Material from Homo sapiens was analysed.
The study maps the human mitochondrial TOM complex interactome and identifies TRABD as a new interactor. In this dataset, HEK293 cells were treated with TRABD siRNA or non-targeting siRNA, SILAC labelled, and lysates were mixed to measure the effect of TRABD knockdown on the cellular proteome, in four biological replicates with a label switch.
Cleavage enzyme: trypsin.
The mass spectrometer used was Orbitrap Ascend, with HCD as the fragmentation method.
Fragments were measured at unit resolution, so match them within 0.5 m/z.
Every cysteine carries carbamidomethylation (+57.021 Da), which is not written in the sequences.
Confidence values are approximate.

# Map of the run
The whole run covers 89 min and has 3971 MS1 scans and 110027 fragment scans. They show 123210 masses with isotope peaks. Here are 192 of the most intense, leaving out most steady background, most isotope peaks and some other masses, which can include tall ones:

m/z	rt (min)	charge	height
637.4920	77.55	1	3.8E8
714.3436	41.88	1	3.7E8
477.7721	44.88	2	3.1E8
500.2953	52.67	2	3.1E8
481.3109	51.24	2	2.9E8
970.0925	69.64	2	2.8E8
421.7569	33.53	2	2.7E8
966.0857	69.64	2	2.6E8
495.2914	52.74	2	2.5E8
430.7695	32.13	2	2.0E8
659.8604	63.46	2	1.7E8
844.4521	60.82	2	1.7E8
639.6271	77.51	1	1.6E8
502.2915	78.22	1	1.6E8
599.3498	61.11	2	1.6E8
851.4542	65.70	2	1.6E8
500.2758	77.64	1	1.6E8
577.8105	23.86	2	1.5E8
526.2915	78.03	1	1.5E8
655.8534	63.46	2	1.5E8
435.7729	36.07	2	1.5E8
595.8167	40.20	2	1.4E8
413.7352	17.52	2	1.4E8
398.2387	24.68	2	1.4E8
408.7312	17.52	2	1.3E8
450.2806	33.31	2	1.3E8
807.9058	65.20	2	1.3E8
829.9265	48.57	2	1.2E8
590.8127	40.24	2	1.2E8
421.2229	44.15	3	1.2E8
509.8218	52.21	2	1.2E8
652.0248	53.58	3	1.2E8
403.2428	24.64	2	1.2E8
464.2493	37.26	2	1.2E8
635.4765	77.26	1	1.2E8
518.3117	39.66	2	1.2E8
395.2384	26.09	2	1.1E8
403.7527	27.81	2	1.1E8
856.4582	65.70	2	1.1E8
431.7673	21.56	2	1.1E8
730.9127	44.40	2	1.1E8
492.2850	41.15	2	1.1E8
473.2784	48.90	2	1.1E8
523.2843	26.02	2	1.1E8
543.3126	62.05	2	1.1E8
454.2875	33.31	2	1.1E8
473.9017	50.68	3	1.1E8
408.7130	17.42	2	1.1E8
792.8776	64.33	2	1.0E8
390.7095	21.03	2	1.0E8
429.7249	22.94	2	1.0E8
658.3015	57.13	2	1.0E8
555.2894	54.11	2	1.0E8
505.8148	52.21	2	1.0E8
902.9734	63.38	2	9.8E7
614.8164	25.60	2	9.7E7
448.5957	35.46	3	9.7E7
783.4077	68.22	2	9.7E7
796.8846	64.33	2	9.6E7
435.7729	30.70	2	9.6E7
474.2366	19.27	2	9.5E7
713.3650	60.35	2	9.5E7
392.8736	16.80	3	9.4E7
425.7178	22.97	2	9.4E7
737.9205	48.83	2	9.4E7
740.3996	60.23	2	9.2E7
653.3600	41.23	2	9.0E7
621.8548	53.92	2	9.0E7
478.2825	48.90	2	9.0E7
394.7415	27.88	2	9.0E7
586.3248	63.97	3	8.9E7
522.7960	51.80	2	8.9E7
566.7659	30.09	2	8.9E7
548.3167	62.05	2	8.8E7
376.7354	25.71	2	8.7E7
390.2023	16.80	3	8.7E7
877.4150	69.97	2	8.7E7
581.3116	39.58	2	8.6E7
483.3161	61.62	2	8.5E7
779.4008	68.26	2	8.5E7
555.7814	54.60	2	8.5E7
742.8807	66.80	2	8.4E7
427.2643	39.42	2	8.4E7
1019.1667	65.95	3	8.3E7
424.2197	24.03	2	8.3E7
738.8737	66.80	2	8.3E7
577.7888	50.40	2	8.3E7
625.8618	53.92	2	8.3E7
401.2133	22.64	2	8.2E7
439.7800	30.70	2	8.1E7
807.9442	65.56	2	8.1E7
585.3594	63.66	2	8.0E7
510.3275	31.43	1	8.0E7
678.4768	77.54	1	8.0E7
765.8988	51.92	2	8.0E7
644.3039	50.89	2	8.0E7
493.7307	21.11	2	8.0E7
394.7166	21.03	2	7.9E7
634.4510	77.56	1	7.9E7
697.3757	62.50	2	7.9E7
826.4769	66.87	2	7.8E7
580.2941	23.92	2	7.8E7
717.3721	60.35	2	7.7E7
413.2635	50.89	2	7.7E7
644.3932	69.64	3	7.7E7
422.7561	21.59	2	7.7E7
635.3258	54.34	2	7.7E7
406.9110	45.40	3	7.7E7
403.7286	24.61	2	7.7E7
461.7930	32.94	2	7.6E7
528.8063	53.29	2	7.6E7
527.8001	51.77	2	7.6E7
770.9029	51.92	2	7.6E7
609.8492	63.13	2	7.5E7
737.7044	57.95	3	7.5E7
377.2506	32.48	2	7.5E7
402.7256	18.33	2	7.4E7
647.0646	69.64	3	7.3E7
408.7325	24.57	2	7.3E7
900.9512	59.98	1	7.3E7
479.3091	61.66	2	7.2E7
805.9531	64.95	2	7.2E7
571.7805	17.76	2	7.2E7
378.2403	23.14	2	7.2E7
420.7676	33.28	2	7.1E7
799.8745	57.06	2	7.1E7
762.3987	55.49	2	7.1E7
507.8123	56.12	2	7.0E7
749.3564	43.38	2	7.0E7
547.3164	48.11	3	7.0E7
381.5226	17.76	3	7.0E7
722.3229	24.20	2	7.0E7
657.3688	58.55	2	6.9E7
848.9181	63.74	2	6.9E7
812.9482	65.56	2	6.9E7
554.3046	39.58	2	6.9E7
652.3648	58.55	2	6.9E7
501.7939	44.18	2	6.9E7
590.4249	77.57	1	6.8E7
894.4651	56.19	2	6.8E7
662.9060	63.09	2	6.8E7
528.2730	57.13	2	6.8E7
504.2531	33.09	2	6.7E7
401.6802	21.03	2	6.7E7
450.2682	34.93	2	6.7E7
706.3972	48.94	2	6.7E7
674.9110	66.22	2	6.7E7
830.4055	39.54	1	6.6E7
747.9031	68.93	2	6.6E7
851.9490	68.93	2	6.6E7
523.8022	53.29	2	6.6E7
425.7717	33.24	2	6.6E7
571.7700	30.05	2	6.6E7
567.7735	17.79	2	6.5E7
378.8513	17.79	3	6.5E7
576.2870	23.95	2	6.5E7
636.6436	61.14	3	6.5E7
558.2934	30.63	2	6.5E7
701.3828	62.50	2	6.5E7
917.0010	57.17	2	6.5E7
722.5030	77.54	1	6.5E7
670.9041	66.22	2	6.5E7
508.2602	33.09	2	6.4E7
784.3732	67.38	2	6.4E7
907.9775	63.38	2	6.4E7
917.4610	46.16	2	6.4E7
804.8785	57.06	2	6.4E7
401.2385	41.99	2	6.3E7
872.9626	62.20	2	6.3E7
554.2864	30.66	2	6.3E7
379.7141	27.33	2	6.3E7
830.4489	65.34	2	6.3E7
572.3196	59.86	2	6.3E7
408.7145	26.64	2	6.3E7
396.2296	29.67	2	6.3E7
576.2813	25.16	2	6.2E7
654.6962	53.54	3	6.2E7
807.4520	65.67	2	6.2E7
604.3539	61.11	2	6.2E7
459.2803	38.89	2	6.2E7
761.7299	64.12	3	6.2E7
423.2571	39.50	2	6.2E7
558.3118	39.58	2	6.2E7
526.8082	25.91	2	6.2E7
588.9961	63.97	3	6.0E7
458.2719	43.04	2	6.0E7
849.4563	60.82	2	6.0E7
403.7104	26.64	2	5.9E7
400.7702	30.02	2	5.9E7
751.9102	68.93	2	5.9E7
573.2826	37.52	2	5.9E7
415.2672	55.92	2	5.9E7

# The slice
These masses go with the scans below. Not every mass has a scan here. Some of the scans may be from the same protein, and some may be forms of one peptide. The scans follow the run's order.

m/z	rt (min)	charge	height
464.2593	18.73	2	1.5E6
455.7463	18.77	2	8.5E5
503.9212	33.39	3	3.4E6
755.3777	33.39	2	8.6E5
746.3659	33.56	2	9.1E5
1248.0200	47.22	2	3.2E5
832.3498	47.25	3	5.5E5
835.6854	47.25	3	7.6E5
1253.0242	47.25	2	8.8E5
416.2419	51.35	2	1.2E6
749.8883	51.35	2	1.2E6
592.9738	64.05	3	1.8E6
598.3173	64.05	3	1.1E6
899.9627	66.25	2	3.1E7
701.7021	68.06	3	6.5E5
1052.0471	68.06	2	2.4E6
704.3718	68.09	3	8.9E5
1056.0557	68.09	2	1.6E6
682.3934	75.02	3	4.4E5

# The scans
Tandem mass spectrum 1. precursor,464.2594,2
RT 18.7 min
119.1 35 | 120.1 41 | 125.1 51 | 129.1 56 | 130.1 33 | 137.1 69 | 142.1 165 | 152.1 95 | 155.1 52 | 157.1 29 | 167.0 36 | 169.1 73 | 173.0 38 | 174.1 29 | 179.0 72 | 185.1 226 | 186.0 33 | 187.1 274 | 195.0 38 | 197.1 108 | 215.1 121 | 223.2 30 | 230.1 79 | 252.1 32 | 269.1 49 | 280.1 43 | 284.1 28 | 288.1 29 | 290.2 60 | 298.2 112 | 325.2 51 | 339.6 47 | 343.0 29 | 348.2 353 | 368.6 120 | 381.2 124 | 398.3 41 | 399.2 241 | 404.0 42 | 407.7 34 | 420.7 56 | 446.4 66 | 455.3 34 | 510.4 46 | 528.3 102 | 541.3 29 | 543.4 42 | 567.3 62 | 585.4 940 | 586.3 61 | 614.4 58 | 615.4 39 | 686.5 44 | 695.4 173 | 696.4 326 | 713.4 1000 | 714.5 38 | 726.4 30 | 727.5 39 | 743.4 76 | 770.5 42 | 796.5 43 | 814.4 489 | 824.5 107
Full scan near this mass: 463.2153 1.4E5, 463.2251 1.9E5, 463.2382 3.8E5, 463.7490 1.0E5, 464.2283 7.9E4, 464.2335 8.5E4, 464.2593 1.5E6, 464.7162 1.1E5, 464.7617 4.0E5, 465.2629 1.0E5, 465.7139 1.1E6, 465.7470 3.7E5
Annotated peaks: {"y(1) +R(+10)": 185.1, "y(2) +L": 298.2, "y(3) +T": 399.2, "y(4) +E": 528.3, "y(5) +G": 585.4, "y(6) +Q": 713.4, "y(7) +T": 814.4, "b(2) +LT": 215.1, "b(7)": 743.4, "y(3)-H2O": 381.2, "y(4)-H2O": 510.4, "y(5)-H2O": 567.3, "y(6)-H2O": 695.4, "y(6)-NH3": 696.4, "y(6)-H2O(2+)": 348.2, "y(7)-H2O": 796.5, "b(2)-H2O": 197.1, "b(3)-H2O": 325.2, "b(7)-NH3": 726.4, "a(2)": 187.1, "y(5) M+1": 586.3, "y(6) M+1": 714.5}
Top hit: LTQGETLR(+10)
Match confidence: very high
Source protein: Delta(24)-sterol reductase (DHCR24, Q15392)

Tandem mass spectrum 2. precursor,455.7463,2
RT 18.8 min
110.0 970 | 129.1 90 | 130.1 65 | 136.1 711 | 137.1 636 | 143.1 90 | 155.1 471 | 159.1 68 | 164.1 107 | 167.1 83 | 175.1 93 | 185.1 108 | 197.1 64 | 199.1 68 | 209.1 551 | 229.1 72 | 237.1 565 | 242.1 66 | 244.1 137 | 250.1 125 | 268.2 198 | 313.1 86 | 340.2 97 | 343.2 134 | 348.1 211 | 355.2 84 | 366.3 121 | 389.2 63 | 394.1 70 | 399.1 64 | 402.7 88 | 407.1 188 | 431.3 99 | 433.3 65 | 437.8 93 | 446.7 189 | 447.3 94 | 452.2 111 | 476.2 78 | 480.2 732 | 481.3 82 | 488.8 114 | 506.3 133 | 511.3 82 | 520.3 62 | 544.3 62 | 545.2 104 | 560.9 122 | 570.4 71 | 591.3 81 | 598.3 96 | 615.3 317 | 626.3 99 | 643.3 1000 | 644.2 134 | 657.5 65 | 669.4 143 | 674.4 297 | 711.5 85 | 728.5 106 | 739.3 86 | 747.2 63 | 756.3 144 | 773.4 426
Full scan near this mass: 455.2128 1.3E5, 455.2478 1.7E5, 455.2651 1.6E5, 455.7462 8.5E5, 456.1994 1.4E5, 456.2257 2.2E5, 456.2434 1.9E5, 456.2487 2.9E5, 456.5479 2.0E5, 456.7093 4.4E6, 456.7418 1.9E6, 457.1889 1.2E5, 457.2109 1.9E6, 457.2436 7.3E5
Annotated peaks: {"y(1) +K(+8)": 155.1, "y(2) +L": 268.2, "y(3) +Y": 431.3, "y(4) +N": 545.2, "y(5) +E": 674.4, "y(6) +V": 773.4, "b(2) +HV": 237.1, "b(3) +E": 366.3, "b(4) +N": 480.2, "b(5) +Y": 643.3, "b(6) +L": 756.3, "y(2)-H2O": 250.1, "y(5)-NH3": 657.5, "b(3)-H2O": 348.1, "b(5)-NH3": 626.3, "b(6)-NH3": 739.3, "a(2)": 209.1, "a(4)": 452.2, "precursor-H2O(2+)": 446.7, "Y immonium": 136.1, "b(4) M+1": 481.3, "b(5) M+1": 644.2}
Top hit: HVENYLK(+8)
Match confidence: very high
Source protein: Delta(24)-sterol reductase (DHCR24, Q15392)

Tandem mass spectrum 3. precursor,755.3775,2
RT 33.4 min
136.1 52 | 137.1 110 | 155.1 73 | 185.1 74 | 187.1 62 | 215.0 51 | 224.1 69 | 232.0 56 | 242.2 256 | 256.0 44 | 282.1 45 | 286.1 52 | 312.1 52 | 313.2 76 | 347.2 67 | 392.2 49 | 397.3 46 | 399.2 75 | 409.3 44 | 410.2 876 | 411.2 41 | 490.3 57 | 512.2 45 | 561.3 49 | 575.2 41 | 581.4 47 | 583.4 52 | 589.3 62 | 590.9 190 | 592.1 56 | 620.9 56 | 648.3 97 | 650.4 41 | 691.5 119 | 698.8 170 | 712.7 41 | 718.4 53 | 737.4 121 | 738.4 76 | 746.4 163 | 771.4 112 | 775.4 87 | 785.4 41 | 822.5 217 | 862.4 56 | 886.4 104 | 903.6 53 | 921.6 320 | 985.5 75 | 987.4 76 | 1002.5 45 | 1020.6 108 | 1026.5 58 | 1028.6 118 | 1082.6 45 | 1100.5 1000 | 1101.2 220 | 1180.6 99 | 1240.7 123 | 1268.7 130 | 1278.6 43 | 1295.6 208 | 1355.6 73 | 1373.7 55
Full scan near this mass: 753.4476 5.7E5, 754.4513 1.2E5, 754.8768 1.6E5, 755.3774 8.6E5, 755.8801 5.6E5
Annotated peaks: {"y(1) +K(+8)": 155.1, "y(2) +S": 242.2, "y(3) +A": 313.2, "y(4) +P": 410.2, "y(6) +R(+10)D": 691.5, "y(7) +M": 822.5, "y(8) +V": 921.6, "y(9) +V": 1020.6, "y(10) +C": 1180.6, "y(10)(2+)": 590.9, "y(11) +D": 1295.6, "y(11)(2+)": 648.3, "y(12)(2+) +T": 698.8, "b(2) +LT": 215.0, "b(4) +DC": 490.3, "b(5) +V": 589.3, "b(8) +VMR(+10)": 985.5, "b(9) +D": 1100.5, "b(11) +PA": 1268.7, "b(12) +S": 1355.6, "y(1)-H2O": 137.1, "y(2)-H2O": 224.1, "y(4)-H2O": 392.2, "y(8)-H2O": 903.6, "y(9)-H2O": 1002.5, "y(11)-NH3": 1278.6, "b(3)-H2O": 312.1, "b(9)-H2O": 1082.6, "a(2)": 187.1, "a(5)": 561.3, "a(11)": 1240.7, "precursor-H2O(2+)": 746.4, "y(4) M+1": 411.2}
Top hit: LTDCVVMR(+10)DPASK(+8)
Match confidence: very high
Source protein: Heterogeneous nuclear ribonucleoproteins A2/B1 (HNRNPA2B1, P22626)

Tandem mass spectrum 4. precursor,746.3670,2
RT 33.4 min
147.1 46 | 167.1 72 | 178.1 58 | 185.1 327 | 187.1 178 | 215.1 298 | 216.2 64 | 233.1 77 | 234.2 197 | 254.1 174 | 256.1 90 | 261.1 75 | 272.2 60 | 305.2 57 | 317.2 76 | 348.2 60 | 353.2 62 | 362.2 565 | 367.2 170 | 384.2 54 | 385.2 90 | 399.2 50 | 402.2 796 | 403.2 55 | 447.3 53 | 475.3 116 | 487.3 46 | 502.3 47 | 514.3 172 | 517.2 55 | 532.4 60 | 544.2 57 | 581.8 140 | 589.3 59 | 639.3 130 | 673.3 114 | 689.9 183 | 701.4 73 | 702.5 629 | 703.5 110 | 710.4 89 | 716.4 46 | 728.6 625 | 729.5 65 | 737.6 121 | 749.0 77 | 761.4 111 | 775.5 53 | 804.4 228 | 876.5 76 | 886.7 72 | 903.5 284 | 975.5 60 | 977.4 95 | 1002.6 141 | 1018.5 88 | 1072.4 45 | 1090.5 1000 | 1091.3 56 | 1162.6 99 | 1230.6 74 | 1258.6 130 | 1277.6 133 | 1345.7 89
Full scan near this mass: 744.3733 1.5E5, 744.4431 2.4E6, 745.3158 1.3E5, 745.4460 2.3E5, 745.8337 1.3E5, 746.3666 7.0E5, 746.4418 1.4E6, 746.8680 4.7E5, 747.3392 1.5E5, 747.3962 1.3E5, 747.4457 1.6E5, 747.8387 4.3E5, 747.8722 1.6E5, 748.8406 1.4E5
Compared with scan 3, this peptide measures about 18.02 Da lighter. The peaks in common include that scan's b(2) and b(5). Shifted by that mass: scan 3's y(6) to 673.3, y(7) to 804.4, y(8) to 903.5, y(9) to 1002.6, y(10) to 1162.6.
Annotated peaks: {"y(1) +K": 147.1, "y(2) +S": 234.2, "y(3) +A": 305.2, "y(4) +P": 402.2, "y(5) +D": 517.2, "y(6) +R": 673.3, "y(7) +M": 804.4, "y(8) +V": 903.5, "y(9) +V": 1002.6, "y(10) +C": 1162.6, "y(10)(2+)": 581.8, "y(11) +D": 1277.6, "y(11)(2+)": 639.3, "y(12)(2+) +T": 689.9, "b(2) +LT": 215.1, "b(5) +DCV": 589.3, "b(8) +VMR": 975.5, "b(9) +D": 1090.5, "b(11) +PA": 1258.6, "b(12) +S": 1345.7, "y(4)-H2O": 384.2, "y(4)-NH3": 385.2, "b(9)-H2O": 1072.4, "a(2)": 187.1, "a(11)": 1230.6, "precursor-H2O(2+)": 737.6, "y(4) M+1": 403.2, "b(9) M+1": 1091.3}
Top hit: LTDCVVMRDPASK
Match confidence: very high
Source protein: Heterogeneous nuclear ribonucleoproteins A2/B1 (HNRNPA2B1, P22626)

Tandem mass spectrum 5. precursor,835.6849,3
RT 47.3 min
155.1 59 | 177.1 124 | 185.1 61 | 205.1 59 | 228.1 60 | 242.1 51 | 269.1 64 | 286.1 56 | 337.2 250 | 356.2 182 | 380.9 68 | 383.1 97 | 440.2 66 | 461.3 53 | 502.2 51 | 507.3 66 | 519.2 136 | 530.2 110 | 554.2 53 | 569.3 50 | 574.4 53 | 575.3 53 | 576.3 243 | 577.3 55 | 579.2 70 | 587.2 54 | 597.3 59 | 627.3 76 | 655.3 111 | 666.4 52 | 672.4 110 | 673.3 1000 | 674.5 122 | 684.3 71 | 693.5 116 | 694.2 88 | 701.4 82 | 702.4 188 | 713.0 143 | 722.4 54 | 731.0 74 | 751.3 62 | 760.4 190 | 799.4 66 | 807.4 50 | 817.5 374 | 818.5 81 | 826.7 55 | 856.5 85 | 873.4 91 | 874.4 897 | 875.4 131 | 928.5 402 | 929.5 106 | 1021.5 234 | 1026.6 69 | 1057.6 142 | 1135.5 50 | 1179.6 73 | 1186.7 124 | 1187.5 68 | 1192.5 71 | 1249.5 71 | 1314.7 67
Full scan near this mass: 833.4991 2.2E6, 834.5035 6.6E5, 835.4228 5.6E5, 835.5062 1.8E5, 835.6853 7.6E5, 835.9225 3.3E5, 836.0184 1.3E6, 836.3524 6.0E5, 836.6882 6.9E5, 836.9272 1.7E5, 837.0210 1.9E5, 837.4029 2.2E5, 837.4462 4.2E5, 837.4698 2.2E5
Annotated peaks: {"y(1) +R(+10)": 185.1, "y(2) +G": 242.1, "y(4) +GG": 356.2, "y(5) +Y": 519.2, "y(6) +G": 576.3, "y(7) +P": 673.3, "y(7)(2+)": 337.2, "y(8) +S": 760.4, "y(8)(2+)": 380.9, "y(9) +G": 817.5, "y(10) +G": 874.4, "y(11) +F": 1021.5, "y(12) +N": 1135.5, "y(13) +G": 1192.5, "y(14) +G": 1249.5, "y(16)(2+) +PG": 702.4, "y(17)(2+) +G": 731.0, "b(2) +GF": 205.1, "b(6)": 597.3, "b(20)(2+)": 873.4, "y(7)-H2O": 655.3, "y(9)-H2O": 799.4, "y(10)-H2O": 856.5, "y(16)-H2O(2+)": 693.5, "b(6)-H2O": 579.2, "b(7)-NH3": 694.2, "b(8)-NH3": 751.3, "b(18)-H2O(2+)": 807.4, "a(2)": 177.1, "a(6)": 569.3, "y(6) M+1": 577.3, "y(7) M+1": 674.5, "y(9) M+1": 818.5, "y(10) M+1": 875.4}
Top hit: GFGDGYNGYGGGPGGGNFGGSPGYGGGR(+10)
Match confidence: very high
Source protein: Heterogeneous nuclear ribonucleoproteins A2/B1 (HNRNPA2B1, P22626)

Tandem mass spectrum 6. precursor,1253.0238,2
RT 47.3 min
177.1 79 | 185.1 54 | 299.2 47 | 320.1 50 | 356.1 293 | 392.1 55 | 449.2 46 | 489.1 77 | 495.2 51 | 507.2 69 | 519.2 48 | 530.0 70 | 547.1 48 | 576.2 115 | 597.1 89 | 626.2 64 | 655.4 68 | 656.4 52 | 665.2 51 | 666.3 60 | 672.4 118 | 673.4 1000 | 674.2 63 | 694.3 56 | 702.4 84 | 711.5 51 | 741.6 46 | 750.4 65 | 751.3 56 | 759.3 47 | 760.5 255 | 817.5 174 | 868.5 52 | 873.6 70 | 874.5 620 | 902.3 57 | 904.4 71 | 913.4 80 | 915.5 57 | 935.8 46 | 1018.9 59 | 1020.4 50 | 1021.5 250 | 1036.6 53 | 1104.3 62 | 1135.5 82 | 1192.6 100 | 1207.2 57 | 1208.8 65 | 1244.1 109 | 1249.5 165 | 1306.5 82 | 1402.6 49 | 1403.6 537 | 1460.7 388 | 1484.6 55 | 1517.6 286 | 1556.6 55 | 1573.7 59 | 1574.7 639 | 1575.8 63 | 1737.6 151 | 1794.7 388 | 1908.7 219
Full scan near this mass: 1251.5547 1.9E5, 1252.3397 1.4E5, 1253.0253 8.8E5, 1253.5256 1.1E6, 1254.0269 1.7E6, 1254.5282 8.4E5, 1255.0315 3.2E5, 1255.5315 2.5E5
Same neutral mass as scan 5, at another charge and at about the same time. Shared peaks include scan 5's y(8), y(9), y(10), y(11), y(12), y(13), y(14) and y(16)(2+).
Annotated peaks: {"y(1) +R(+10)": 185.1, "y(3) +GG": 299.2, "y(4) +G": 356.1, "y(5) +Y": 519.2, "y(6) +G": 576.2, "y(7) +P": 673.4, "y(8) +S": 760.5, "y(9) +G": 817.5, "y(10) +G": 874.5, "y(11) +F": 1021.5, "y(12) +N": 1135.5, "y(13) +G": 1192.6, "y(14) +G": 1249.5, "y(15) +G": 1306.5, "y(16) +P": 1403.6, "y(16)(2+)": 702.4, "y(17) +G": 1460.7, "y(18) +G": 1517.6, "y(18)(2+)": 759.3, "y(19) +G": 1574.7, "y(20) +Y": 1737.6, "y(21) +G": 1794.7, "y(22) +N": 1908.7, "y(23)(2+) +Y": 1036.6, "b(6)": 597.1, "b(17)": 1484.6, "y(7)-H2O": 655.4, "y(19)-H2O": 1556.6, "b(7)-NH3": 694.3, "b(8)-H2O": 750.4, "b(9)-H2O": 913.4, "a(2)": 177.1, "precursor-H2O(2+)": 1244.1, "y(7) M+1": 674.2, "y(19) M+1": 1575.8}
Top hit: GFGDGYNGYGGGPGGGNFGGSPGYGGGR(+10)
Match confidence: very high
Source protein: Heterogeneous nuclear ribonucleoproteins A2/B1 (HNRNPA2B1, P22626)

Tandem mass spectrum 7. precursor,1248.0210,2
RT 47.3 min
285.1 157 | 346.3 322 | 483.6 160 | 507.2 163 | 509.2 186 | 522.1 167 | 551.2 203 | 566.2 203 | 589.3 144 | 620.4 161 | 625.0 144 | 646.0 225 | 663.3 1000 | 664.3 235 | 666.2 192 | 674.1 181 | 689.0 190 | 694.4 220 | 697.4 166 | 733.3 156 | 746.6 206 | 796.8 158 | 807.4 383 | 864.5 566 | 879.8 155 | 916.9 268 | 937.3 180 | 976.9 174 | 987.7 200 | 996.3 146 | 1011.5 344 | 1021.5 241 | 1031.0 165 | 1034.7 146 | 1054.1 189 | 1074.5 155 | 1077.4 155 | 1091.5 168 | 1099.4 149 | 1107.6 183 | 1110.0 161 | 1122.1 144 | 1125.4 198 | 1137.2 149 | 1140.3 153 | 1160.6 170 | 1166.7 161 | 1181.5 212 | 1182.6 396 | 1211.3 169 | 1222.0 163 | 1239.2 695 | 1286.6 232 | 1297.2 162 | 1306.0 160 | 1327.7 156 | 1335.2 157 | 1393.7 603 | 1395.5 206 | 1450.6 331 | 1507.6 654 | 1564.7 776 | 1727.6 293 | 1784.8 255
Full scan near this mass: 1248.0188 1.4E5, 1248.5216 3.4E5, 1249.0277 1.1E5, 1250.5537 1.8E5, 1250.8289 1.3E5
Against scan 5, the neutral mass is about 10.01 Da lighter. Shifted by that mass: that scan's y(4) to 346.3, y(5) to 509.2, y(6) to 566.2, y(7) to 663.3, y(9) to 807.4.
Annotated peaks: {"y(4)": 346.3, "y(5) +Y": 509.2, "y(6) +G": 566.2, "y(7) +P": 663.3, "y(9) +GS": 807.4, "y(10) +G": 864.5, "y(11) +F": 1011.5, "y(12) +N": 1125.4, "y(13) +G": 1182.6, "y(14)(2+) +G": 620.4, "y(16) +PG": 1393.7, "y(16)(2+)": 697.4, "y(17) +G": 1450.6, "y(18) +G": 1507.6, "y(19) +G": 1564.7, "y(21) +GY": 1784.8, "y(8)-NH3": 733.3, "y(12)-H2O": 1107.6, "b(7)-NH3": 694.4, "b(13)-H2O": 1181.5, "a(12)": 1074.5, "b(20)-H2O or y(20)": 1727.6, "precursor-H2O(2+)": 1239.2, "y(7) M+1": 664.3}
Top hit: GFGDGYNGYGGGPGGGNFGGSPGYGGGR
Match confidence: very high
Source protein: Heterogeneous nuclear ribonucleoproteins A2/B1 (HNRNPA2B1, P22626)

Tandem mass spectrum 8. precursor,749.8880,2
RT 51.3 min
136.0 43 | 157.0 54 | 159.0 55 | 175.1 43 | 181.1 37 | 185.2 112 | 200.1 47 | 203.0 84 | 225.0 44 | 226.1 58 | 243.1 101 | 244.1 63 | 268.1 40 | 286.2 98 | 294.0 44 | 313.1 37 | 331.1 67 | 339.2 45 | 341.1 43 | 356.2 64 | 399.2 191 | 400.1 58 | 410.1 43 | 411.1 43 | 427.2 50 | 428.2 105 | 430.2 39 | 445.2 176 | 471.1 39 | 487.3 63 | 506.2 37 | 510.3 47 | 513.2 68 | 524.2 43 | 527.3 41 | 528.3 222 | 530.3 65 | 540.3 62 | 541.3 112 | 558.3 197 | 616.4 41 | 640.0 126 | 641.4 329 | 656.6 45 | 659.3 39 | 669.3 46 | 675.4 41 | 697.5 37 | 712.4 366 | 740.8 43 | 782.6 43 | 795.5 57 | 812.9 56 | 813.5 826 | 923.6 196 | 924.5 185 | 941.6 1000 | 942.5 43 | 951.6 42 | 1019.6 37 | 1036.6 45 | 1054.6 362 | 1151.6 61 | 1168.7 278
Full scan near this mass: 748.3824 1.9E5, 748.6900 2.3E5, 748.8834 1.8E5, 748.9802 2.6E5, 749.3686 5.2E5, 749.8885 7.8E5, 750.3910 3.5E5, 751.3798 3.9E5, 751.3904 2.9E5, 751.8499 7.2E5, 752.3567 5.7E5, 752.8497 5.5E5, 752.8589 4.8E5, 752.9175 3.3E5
Annotated peaks: {"y(1) +R": 175.1, "y(3) +PR": 428.2, "b(5)": 430.2, "b(6) +G": 487.3, "y(1)-H2O": 157.0, "y(4)-NH3": 540.3, "b(3)-H2O": 226.1, "a(2)": 159.0, "y(10) or b(12)": 1168.7}
Top hit: SVGSVGDSPREPRR
Match confidence: high
Source protein: Zinc finger CCCH domain-containing protein 3 (ZC3H3, Q8IXZ2)

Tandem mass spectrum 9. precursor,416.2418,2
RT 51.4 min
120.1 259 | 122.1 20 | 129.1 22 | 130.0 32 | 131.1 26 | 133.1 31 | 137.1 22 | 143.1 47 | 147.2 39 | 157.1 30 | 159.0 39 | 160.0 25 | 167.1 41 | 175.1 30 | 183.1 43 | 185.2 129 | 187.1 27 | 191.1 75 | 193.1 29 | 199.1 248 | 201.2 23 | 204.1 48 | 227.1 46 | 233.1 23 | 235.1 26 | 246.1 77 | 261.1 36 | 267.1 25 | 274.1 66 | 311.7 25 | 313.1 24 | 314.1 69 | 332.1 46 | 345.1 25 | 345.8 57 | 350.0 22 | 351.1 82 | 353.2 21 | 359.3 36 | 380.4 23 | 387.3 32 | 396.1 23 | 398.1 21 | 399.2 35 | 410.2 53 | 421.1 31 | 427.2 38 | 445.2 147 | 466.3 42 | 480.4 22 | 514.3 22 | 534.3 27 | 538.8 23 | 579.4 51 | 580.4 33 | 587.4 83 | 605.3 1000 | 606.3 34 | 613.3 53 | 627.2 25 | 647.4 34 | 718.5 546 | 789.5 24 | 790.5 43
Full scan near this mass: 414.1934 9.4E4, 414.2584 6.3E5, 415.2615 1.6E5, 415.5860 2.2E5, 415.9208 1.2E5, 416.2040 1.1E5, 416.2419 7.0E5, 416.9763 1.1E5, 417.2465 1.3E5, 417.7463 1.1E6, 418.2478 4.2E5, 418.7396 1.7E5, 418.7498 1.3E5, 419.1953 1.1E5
Annotated peaks: {"y(1) +R(+10)": 185.2, "y(3) +MA": 387.3, "y(5) +FA": 605.3, "y(6) +L": 718.5, "b(2) +IL": 227.1, "b(4) +FA": 445.2, "b(6) +MA": 647.4, "y(1)-H2O": 167.1, "y(5)-H2O": 587.4, "b(4)-H2O": 427.2, "a(2)": 199.1, "F immonium": 120.1, "y(5) M+1": 606.3}
Top hit: ILFAMAR(+10)
Match confidence: low
Could also be: LIAGCIGK - very low
The evidence is split between these peptides.
Source protein: Isoform 2 of Cationic amino acid transporter 2 (SLC7A2, P52569-2), if the peptide is right

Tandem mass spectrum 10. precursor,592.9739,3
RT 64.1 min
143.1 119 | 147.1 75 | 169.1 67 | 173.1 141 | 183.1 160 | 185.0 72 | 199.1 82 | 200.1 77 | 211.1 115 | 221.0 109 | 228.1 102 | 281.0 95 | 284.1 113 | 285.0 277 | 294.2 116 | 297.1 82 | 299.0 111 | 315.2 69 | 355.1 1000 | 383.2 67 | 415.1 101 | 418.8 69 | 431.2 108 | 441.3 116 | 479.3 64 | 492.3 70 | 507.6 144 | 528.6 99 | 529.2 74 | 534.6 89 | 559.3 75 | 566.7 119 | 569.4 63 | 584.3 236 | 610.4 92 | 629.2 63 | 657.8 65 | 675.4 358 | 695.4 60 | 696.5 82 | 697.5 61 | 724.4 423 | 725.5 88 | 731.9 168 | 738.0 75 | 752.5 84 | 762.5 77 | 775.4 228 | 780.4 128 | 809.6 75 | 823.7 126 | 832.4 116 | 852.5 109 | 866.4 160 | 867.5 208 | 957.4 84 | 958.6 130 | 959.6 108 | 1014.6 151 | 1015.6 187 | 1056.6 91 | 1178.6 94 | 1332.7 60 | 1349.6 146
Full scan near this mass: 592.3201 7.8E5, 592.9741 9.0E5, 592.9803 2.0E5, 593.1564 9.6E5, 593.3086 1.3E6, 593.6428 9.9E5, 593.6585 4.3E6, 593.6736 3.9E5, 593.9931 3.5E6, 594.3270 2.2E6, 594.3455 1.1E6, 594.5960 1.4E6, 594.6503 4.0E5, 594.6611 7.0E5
Annotated peaks: {"y(1) +K": 147.1, "y(2) +F": 294.2, "y(3) +F": 441.3, "y(5) +PW": 724.4, "y(6) +K": 852.5, "y(7) +Y": 1015.6, "y(8) +Y": 1178.6, "y(10) +GN": 1349.6, "y(10)(2+)": 675.4, "y(11)(2+) +I": 731.9, "y(12)(2+) +S": 775.4, "y(13)(2+) +N": 832.4, "b(2) +LN": 228.1, "b(3) +S": 315.2, "b(7)": 762.5, "y(4)-NH3": 610.4, "y(10)-NH3": 1332.7, "b(2)-NH3": 211.1, "b(3)-H2O": 297.1, "y(5) M+1": 725.5}
Top hit: LNSIGNYYKPWFFK
Match confidence: very high
Source protein: Delta(24)-sterol reductase (DHCR24, Q15392)

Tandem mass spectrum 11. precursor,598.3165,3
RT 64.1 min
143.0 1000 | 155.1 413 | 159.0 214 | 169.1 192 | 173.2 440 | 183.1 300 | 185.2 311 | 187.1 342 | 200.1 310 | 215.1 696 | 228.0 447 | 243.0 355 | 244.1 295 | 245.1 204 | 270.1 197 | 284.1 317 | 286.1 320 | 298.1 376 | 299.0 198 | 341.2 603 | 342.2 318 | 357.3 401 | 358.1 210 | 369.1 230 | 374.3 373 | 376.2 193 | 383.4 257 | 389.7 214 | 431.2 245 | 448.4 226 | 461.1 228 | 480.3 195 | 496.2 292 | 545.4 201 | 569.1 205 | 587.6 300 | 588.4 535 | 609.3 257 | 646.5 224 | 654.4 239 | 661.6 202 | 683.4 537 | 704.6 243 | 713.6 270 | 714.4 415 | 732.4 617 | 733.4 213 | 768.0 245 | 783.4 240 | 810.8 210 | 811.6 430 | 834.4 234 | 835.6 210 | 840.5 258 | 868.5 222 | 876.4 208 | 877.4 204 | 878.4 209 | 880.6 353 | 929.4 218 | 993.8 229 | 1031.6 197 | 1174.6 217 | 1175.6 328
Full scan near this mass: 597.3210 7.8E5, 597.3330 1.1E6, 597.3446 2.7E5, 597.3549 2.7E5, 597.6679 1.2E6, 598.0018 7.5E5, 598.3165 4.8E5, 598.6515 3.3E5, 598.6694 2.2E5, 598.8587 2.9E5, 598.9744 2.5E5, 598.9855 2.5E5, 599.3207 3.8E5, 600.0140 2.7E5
Against scan 10, this peptide measures about 16.03 Da heavier. Recurring here: that scan's b(2). Moved by the same mass, divided by the ion's charge: scan 10's y(6) to 868.5, y(7) to 1031.6, y(10)(2+) to 683.4, y(12)(2+) to 783.4, y(13)(2+) to 840.5.
Annotated peaks: {"y(1) +K(+8)": 155.1, "y(5)": 732.4, "y(6) +K(+8)": 868.5, "y(7) +Y": 1031.6, "y(10)(2+) +GNY": 683.4, "y(12)(2+) +SI": 783.4, "y(13)(2+) +N": 840.5, "b(2) +LN": 228.0, "y(2)-H2O": 284.1, "y(3)-H2O": 431.2, "y(5)-H2O": 714.4, "a(2)": 200.1, "W immonium": 159.0, "y(5) M+1": 733.4}
Top hit: LNSIGNYYK(+8)PWFFK(+8)
Match confidence: very high
Source protein: Delta(24)-sterol reductase (DHCR24, Q15392)

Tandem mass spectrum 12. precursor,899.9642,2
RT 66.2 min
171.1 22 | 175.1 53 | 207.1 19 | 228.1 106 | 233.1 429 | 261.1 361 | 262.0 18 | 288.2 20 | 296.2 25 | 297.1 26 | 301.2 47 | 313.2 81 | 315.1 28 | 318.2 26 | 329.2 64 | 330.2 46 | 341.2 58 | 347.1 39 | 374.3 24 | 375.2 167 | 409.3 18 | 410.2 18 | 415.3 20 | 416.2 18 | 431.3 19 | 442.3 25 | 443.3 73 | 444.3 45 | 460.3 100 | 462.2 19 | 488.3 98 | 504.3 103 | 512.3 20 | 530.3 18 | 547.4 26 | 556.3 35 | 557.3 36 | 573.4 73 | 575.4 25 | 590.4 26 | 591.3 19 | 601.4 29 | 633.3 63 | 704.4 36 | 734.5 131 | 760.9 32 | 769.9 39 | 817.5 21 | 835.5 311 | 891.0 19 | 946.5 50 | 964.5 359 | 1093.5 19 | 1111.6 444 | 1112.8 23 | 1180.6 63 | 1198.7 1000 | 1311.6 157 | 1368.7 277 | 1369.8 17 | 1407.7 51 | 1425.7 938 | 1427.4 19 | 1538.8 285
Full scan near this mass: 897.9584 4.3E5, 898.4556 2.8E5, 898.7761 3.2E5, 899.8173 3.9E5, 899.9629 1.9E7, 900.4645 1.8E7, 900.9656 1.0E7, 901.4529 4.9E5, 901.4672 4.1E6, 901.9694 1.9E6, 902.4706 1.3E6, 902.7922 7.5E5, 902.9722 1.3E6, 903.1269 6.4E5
Annotated peaks: {"y(1) +R": 175.1, "y(2) +L": 288.2, "y(3) +S": 375.2, "y(4) +E": 504.3, "y(5) +E": 633.3, "y(6) +T": 734.5, "y(8) +ET": 964.5, "y(9) +F": 1111.6, "y(9)(2+)": 556.3, "y(10) +S": 1198.7, "y(11) +L": 1311.6, "y(12) +G": 1368.7, "y(13) +G": 1425.7, "y(14) +I": 1538.8, "y(14)(2+)": 769.9, "b(2) +LF": 261.1, "b(3) +I": 374.3, "b(4) +G": 431.3, "b(5) +G": 488.3, "b(6) +L": 601.4, "y(9)-H2O": 1093.5, "y(9)-H2O(2+)": 547.4, "y(10)-H2O": 1180.6, "y(13)-H2O": 1407.7, "y(13)-H2O(2+)": 704.4, "y(14)-H2O(2+)": 760.9, "a(2)": 233.1, "a(5)": 460.3, "a(6)": 573.4, "y(7) or b(8)": 835.5, "y(12) M+1": 1369.8}
Top hit: LFIGGLSFETTEESLR
Match confidence: very high
Source protein: Heterogeneous nuclear ribonucleoproteins A2/B1 (HNRNPA2B1, P22626)

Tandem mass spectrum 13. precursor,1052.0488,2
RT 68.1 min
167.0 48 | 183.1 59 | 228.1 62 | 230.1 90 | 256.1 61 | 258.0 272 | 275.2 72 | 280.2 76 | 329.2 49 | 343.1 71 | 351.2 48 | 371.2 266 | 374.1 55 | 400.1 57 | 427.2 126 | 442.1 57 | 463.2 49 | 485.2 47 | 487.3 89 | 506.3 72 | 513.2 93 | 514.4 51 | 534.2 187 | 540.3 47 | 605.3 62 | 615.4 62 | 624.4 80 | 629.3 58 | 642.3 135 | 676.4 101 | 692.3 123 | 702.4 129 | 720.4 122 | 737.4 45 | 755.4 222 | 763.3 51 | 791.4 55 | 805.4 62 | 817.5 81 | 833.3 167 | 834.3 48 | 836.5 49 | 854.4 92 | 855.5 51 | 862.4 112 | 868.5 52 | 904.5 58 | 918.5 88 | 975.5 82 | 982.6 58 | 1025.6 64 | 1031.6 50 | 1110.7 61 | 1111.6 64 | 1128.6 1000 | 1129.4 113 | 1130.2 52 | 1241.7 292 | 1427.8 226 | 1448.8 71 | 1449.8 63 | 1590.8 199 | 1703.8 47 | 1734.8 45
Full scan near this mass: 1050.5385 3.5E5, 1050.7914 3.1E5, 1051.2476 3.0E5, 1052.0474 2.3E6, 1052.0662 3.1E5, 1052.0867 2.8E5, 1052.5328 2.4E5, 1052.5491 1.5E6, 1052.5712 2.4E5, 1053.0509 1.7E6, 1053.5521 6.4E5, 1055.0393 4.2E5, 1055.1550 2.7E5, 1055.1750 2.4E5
Annotated peaks: {"y(2) +QK": 275.2, "y(3) +V": 374.1, "y(4) +I": 487.3, "y(5) +Q": 615.4, "y(6) +S": 702.4, "y(7) +D": 817.5, "y(8) +T": 918.5, "y(9) +L": 1031.6, "y(10) +P": 1128.6, "y(11) +L": 1241.7, "y(12) +W": 1427.8, "y(13) +Y": 1590.8, "y(14) +I": 1703.8, "b(4)": 400.1, "b(5) +I": 513.2, "b(6) +Y": 676.4, "b(7) +W": 862.4, "b(8) +L": 975.5, "y(10)-H2O": 1110.7, "y(10)-NH3": 1111.6, "a(5)": 485.2}
Top hit: AAPCIYWLPLTDSQIVQK
Match confidence: very high
Source protein: Apoptotic chromatin condensation inducer in the nucleus (ACIN1, Q9UKV3)

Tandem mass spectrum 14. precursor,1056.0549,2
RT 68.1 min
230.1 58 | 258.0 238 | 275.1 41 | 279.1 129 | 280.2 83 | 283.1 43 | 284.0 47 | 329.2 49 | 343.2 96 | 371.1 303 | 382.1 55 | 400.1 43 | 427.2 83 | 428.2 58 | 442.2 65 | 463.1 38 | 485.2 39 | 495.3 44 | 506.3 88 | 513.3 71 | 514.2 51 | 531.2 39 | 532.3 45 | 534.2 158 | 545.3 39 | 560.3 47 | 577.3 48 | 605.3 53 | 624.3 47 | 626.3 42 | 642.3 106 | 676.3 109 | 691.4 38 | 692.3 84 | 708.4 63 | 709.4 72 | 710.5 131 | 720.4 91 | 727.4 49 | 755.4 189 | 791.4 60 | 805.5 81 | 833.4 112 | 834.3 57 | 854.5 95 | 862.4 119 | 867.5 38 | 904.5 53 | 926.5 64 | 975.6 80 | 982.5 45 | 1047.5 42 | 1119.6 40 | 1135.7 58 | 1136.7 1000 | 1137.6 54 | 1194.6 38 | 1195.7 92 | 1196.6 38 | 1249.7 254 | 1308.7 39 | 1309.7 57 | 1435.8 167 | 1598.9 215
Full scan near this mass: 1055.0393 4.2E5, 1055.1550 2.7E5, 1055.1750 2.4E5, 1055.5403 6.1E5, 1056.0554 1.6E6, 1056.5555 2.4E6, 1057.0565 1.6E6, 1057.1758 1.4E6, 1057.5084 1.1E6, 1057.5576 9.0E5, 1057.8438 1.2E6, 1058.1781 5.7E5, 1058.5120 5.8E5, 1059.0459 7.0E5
Compared with scan 13, the neutral mass is about 8.01 Da heavier. Shared peaks include scan 13's b(4), b(5), b(6), b(7) and b(8). Moved by the same mass: that scan's y(2) to 283.1, y(6) to 710.5, y(8) to 926.5, y(10) to 1136.7, y(11) to 1249.7.
Annotated peaks: {"y(2) +QK(+8)": 283.1, "y(6)": 710.5, "y(8) +TD": 926.5, "y(10) +PL": 1136.7, "y(11) +L": 1249.7, "y(12) +W": 1435.8, "y(13) +Y": 1598.9, "b(4)": 400.1, "b(5) +I": 513.3, "b(6) +Y": 676.3, "b(7) +W": 862.4, "b(8) +L": 975.6, "y(6)-H2O": 692.3, "y(10)-NH3": 1119.6, "y(12)-H2O(2+)": 709.4, "b(4)-H2O": 382.1, "a(5)": 485.2, "y(10) M+1": 1137.6}
Top hit: AAPCIYWLPLTDSQIVQK(+8)
Match confidence: very high
Source protein: Apoptotic chromatin condensation inducer in the nucleus (ACIN1, Q9UKV3)

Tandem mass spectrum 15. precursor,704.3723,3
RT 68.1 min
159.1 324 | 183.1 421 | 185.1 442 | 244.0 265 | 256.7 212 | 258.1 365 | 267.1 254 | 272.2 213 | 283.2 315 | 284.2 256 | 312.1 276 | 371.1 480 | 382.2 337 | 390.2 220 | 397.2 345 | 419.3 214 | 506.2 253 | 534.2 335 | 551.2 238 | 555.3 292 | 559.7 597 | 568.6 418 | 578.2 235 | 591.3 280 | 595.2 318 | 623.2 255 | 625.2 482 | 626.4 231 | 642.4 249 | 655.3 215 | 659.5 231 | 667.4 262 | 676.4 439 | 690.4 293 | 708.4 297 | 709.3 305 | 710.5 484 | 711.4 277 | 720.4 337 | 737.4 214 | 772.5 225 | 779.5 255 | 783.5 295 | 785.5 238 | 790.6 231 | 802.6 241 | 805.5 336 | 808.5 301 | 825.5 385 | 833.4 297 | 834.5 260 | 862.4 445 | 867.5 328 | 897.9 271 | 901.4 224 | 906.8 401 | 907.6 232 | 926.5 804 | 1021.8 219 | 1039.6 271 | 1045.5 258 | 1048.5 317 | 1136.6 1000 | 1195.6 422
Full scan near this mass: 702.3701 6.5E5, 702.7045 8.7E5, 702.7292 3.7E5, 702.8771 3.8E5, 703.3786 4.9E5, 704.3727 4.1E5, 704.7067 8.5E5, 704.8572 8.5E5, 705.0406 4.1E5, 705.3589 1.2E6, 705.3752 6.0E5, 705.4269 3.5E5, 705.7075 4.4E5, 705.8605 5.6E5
The same neutral mass as scan 14, in a different charge state and at about the same time. The peaks in common include that scan's b(6), b(7), y(2), y(6), y(8) and y(10).
Annotated peaks: {"y(2) +QK(+8)": 283.2, "y(3) +V": 382.2, "y(6) +SQI": 710.5, "y(7) +D": 825.5, "y(8) +T": 926.5, "y(9) +L": 1039.6, "y(10) +P": 1136.6, "y(11)(2+) +L": 625.2, "b(6)": 676.4, "b(7) +W": 862.4, "W immonium": 159.1, "y(6) M+1": 711.4}
Top hit: AAPCIYWLPLTDSQIVQK(+8)
Match confidence: very high
Source protein: Apoptotic chromatin condensation inducer in the nucleus (ACIN1, Q9UKV3)

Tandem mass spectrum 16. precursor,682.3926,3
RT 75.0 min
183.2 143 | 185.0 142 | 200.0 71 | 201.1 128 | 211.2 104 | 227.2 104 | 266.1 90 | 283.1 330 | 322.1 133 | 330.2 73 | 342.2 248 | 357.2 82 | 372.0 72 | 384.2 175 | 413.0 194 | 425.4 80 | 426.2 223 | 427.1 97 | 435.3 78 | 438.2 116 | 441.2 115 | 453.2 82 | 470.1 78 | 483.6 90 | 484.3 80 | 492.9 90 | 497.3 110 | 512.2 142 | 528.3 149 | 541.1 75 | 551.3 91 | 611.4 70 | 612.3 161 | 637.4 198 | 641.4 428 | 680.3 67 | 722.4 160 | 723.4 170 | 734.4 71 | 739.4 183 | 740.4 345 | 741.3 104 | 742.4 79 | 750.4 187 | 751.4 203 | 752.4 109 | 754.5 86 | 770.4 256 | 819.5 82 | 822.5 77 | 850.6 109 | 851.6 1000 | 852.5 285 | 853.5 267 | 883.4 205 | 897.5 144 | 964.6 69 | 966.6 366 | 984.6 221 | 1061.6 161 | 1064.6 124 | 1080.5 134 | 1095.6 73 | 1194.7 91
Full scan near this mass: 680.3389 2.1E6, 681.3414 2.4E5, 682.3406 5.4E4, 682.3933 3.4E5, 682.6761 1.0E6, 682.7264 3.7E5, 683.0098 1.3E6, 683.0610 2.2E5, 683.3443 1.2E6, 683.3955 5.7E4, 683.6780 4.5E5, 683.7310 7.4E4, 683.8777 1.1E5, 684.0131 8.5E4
Annotated peaks: {"y(4)": 528.3, "y(5) +L": 641.4, "y(6) +I": 754.5, "y(7) +P": 851.6, "y(8) +L": 964.6, "y(9) +P": 1061.6, "b(3) +ALH": 322.1, "b(4) +L": 435.3, "b(6) +SD": 637.4, "b(7) +L": 750.4, "b(8) +F": 897.5, "b(9) +S": 984.6, "b(9)(2+)": 492.9, "b(11) +PL": 1194.7, "b(9)-H2O": 966.6, "a(7)": 722.4, "y(7) M+1": 852.5}
Top hit: ALHLSDLFSPLPILELTR(+10)
Match confidence: very high
Source protein: Leucine-rich repeat-containing protein 41 (LRRC41, Q15345)

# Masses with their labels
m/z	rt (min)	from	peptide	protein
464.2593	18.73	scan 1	LTQGETLR(+10)	DHCR24
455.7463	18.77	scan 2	HVENYLK(+8)	DHCR24
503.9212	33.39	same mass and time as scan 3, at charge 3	LTDCVVMR(+10)DPASK(+8)	HNRNPA2B1
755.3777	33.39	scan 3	LTDCVVMR(+10)DPASK(+8)	HNRNPA2B1
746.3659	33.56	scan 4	LTDCVVMRDPASK	HNRNPA2B1
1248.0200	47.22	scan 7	GFGDGYNGYGGGPGGGNFGGSPGYGGGR	HNRNPA2B1
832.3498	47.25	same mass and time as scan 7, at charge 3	GFGDGYNGYGGGPGGGNFGGSPGYGGGR	HNRNPA2B1
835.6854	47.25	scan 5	GFGDGYNGYGGGPGGGNFGGSPGYGGGR(+10)	HNRNPA2B1
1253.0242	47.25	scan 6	GFGDGYNGYGGGPGGGNFGGSPGYGGGR(+10)	HNRNPA2B1
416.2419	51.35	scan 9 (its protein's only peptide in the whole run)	ILFAMAR(+10) (uncertain)	SLC7A2, if the peptide is right (rests on one peptide)
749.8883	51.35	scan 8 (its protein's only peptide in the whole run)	SVGSVGDSPREPRR	ZC3H3 (rests on one peptide)
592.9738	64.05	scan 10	LNSIGNYYKPWFFK	DHCR24
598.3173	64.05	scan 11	LNSIGNYYK(+8)PWFFK(+8)	DHCR24
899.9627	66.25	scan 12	LFIGGLSFETTEESLR	HNRNPA2B1
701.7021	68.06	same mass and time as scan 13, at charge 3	AAPCIYWLPLTDSQIVQK	ACIN1
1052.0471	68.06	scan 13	AAPCIYWLPLTDSQIVQK	ACIN1
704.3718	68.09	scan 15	AAPCIYWLPLTDSQIVQK(+8)	ACIN1
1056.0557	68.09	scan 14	AAPCIYWLPLTDSQIVQK(+8)	ACIN1
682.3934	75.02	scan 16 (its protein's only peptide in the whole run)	ALHLSDLFSPLPILELTR(+10)	LRRC41 (rests on one peptide)

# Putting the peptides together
- Scans 1, 2, 10 and 11: 3 peptides of Delta(24)-sterol reductase (DHCR24, Q15392). These scans cover residues 293-313 and 368-375 of its 516 residues.
- Scans 3, 4, 5, 6, 7 and 12: 3 peptides of Heterogeneous nuclear ribonucleoproteins A2/B1 (HNRNPA2B1, P22626). These scans cover residues 23-38, 47-59 and 239-266 of its 353 residues.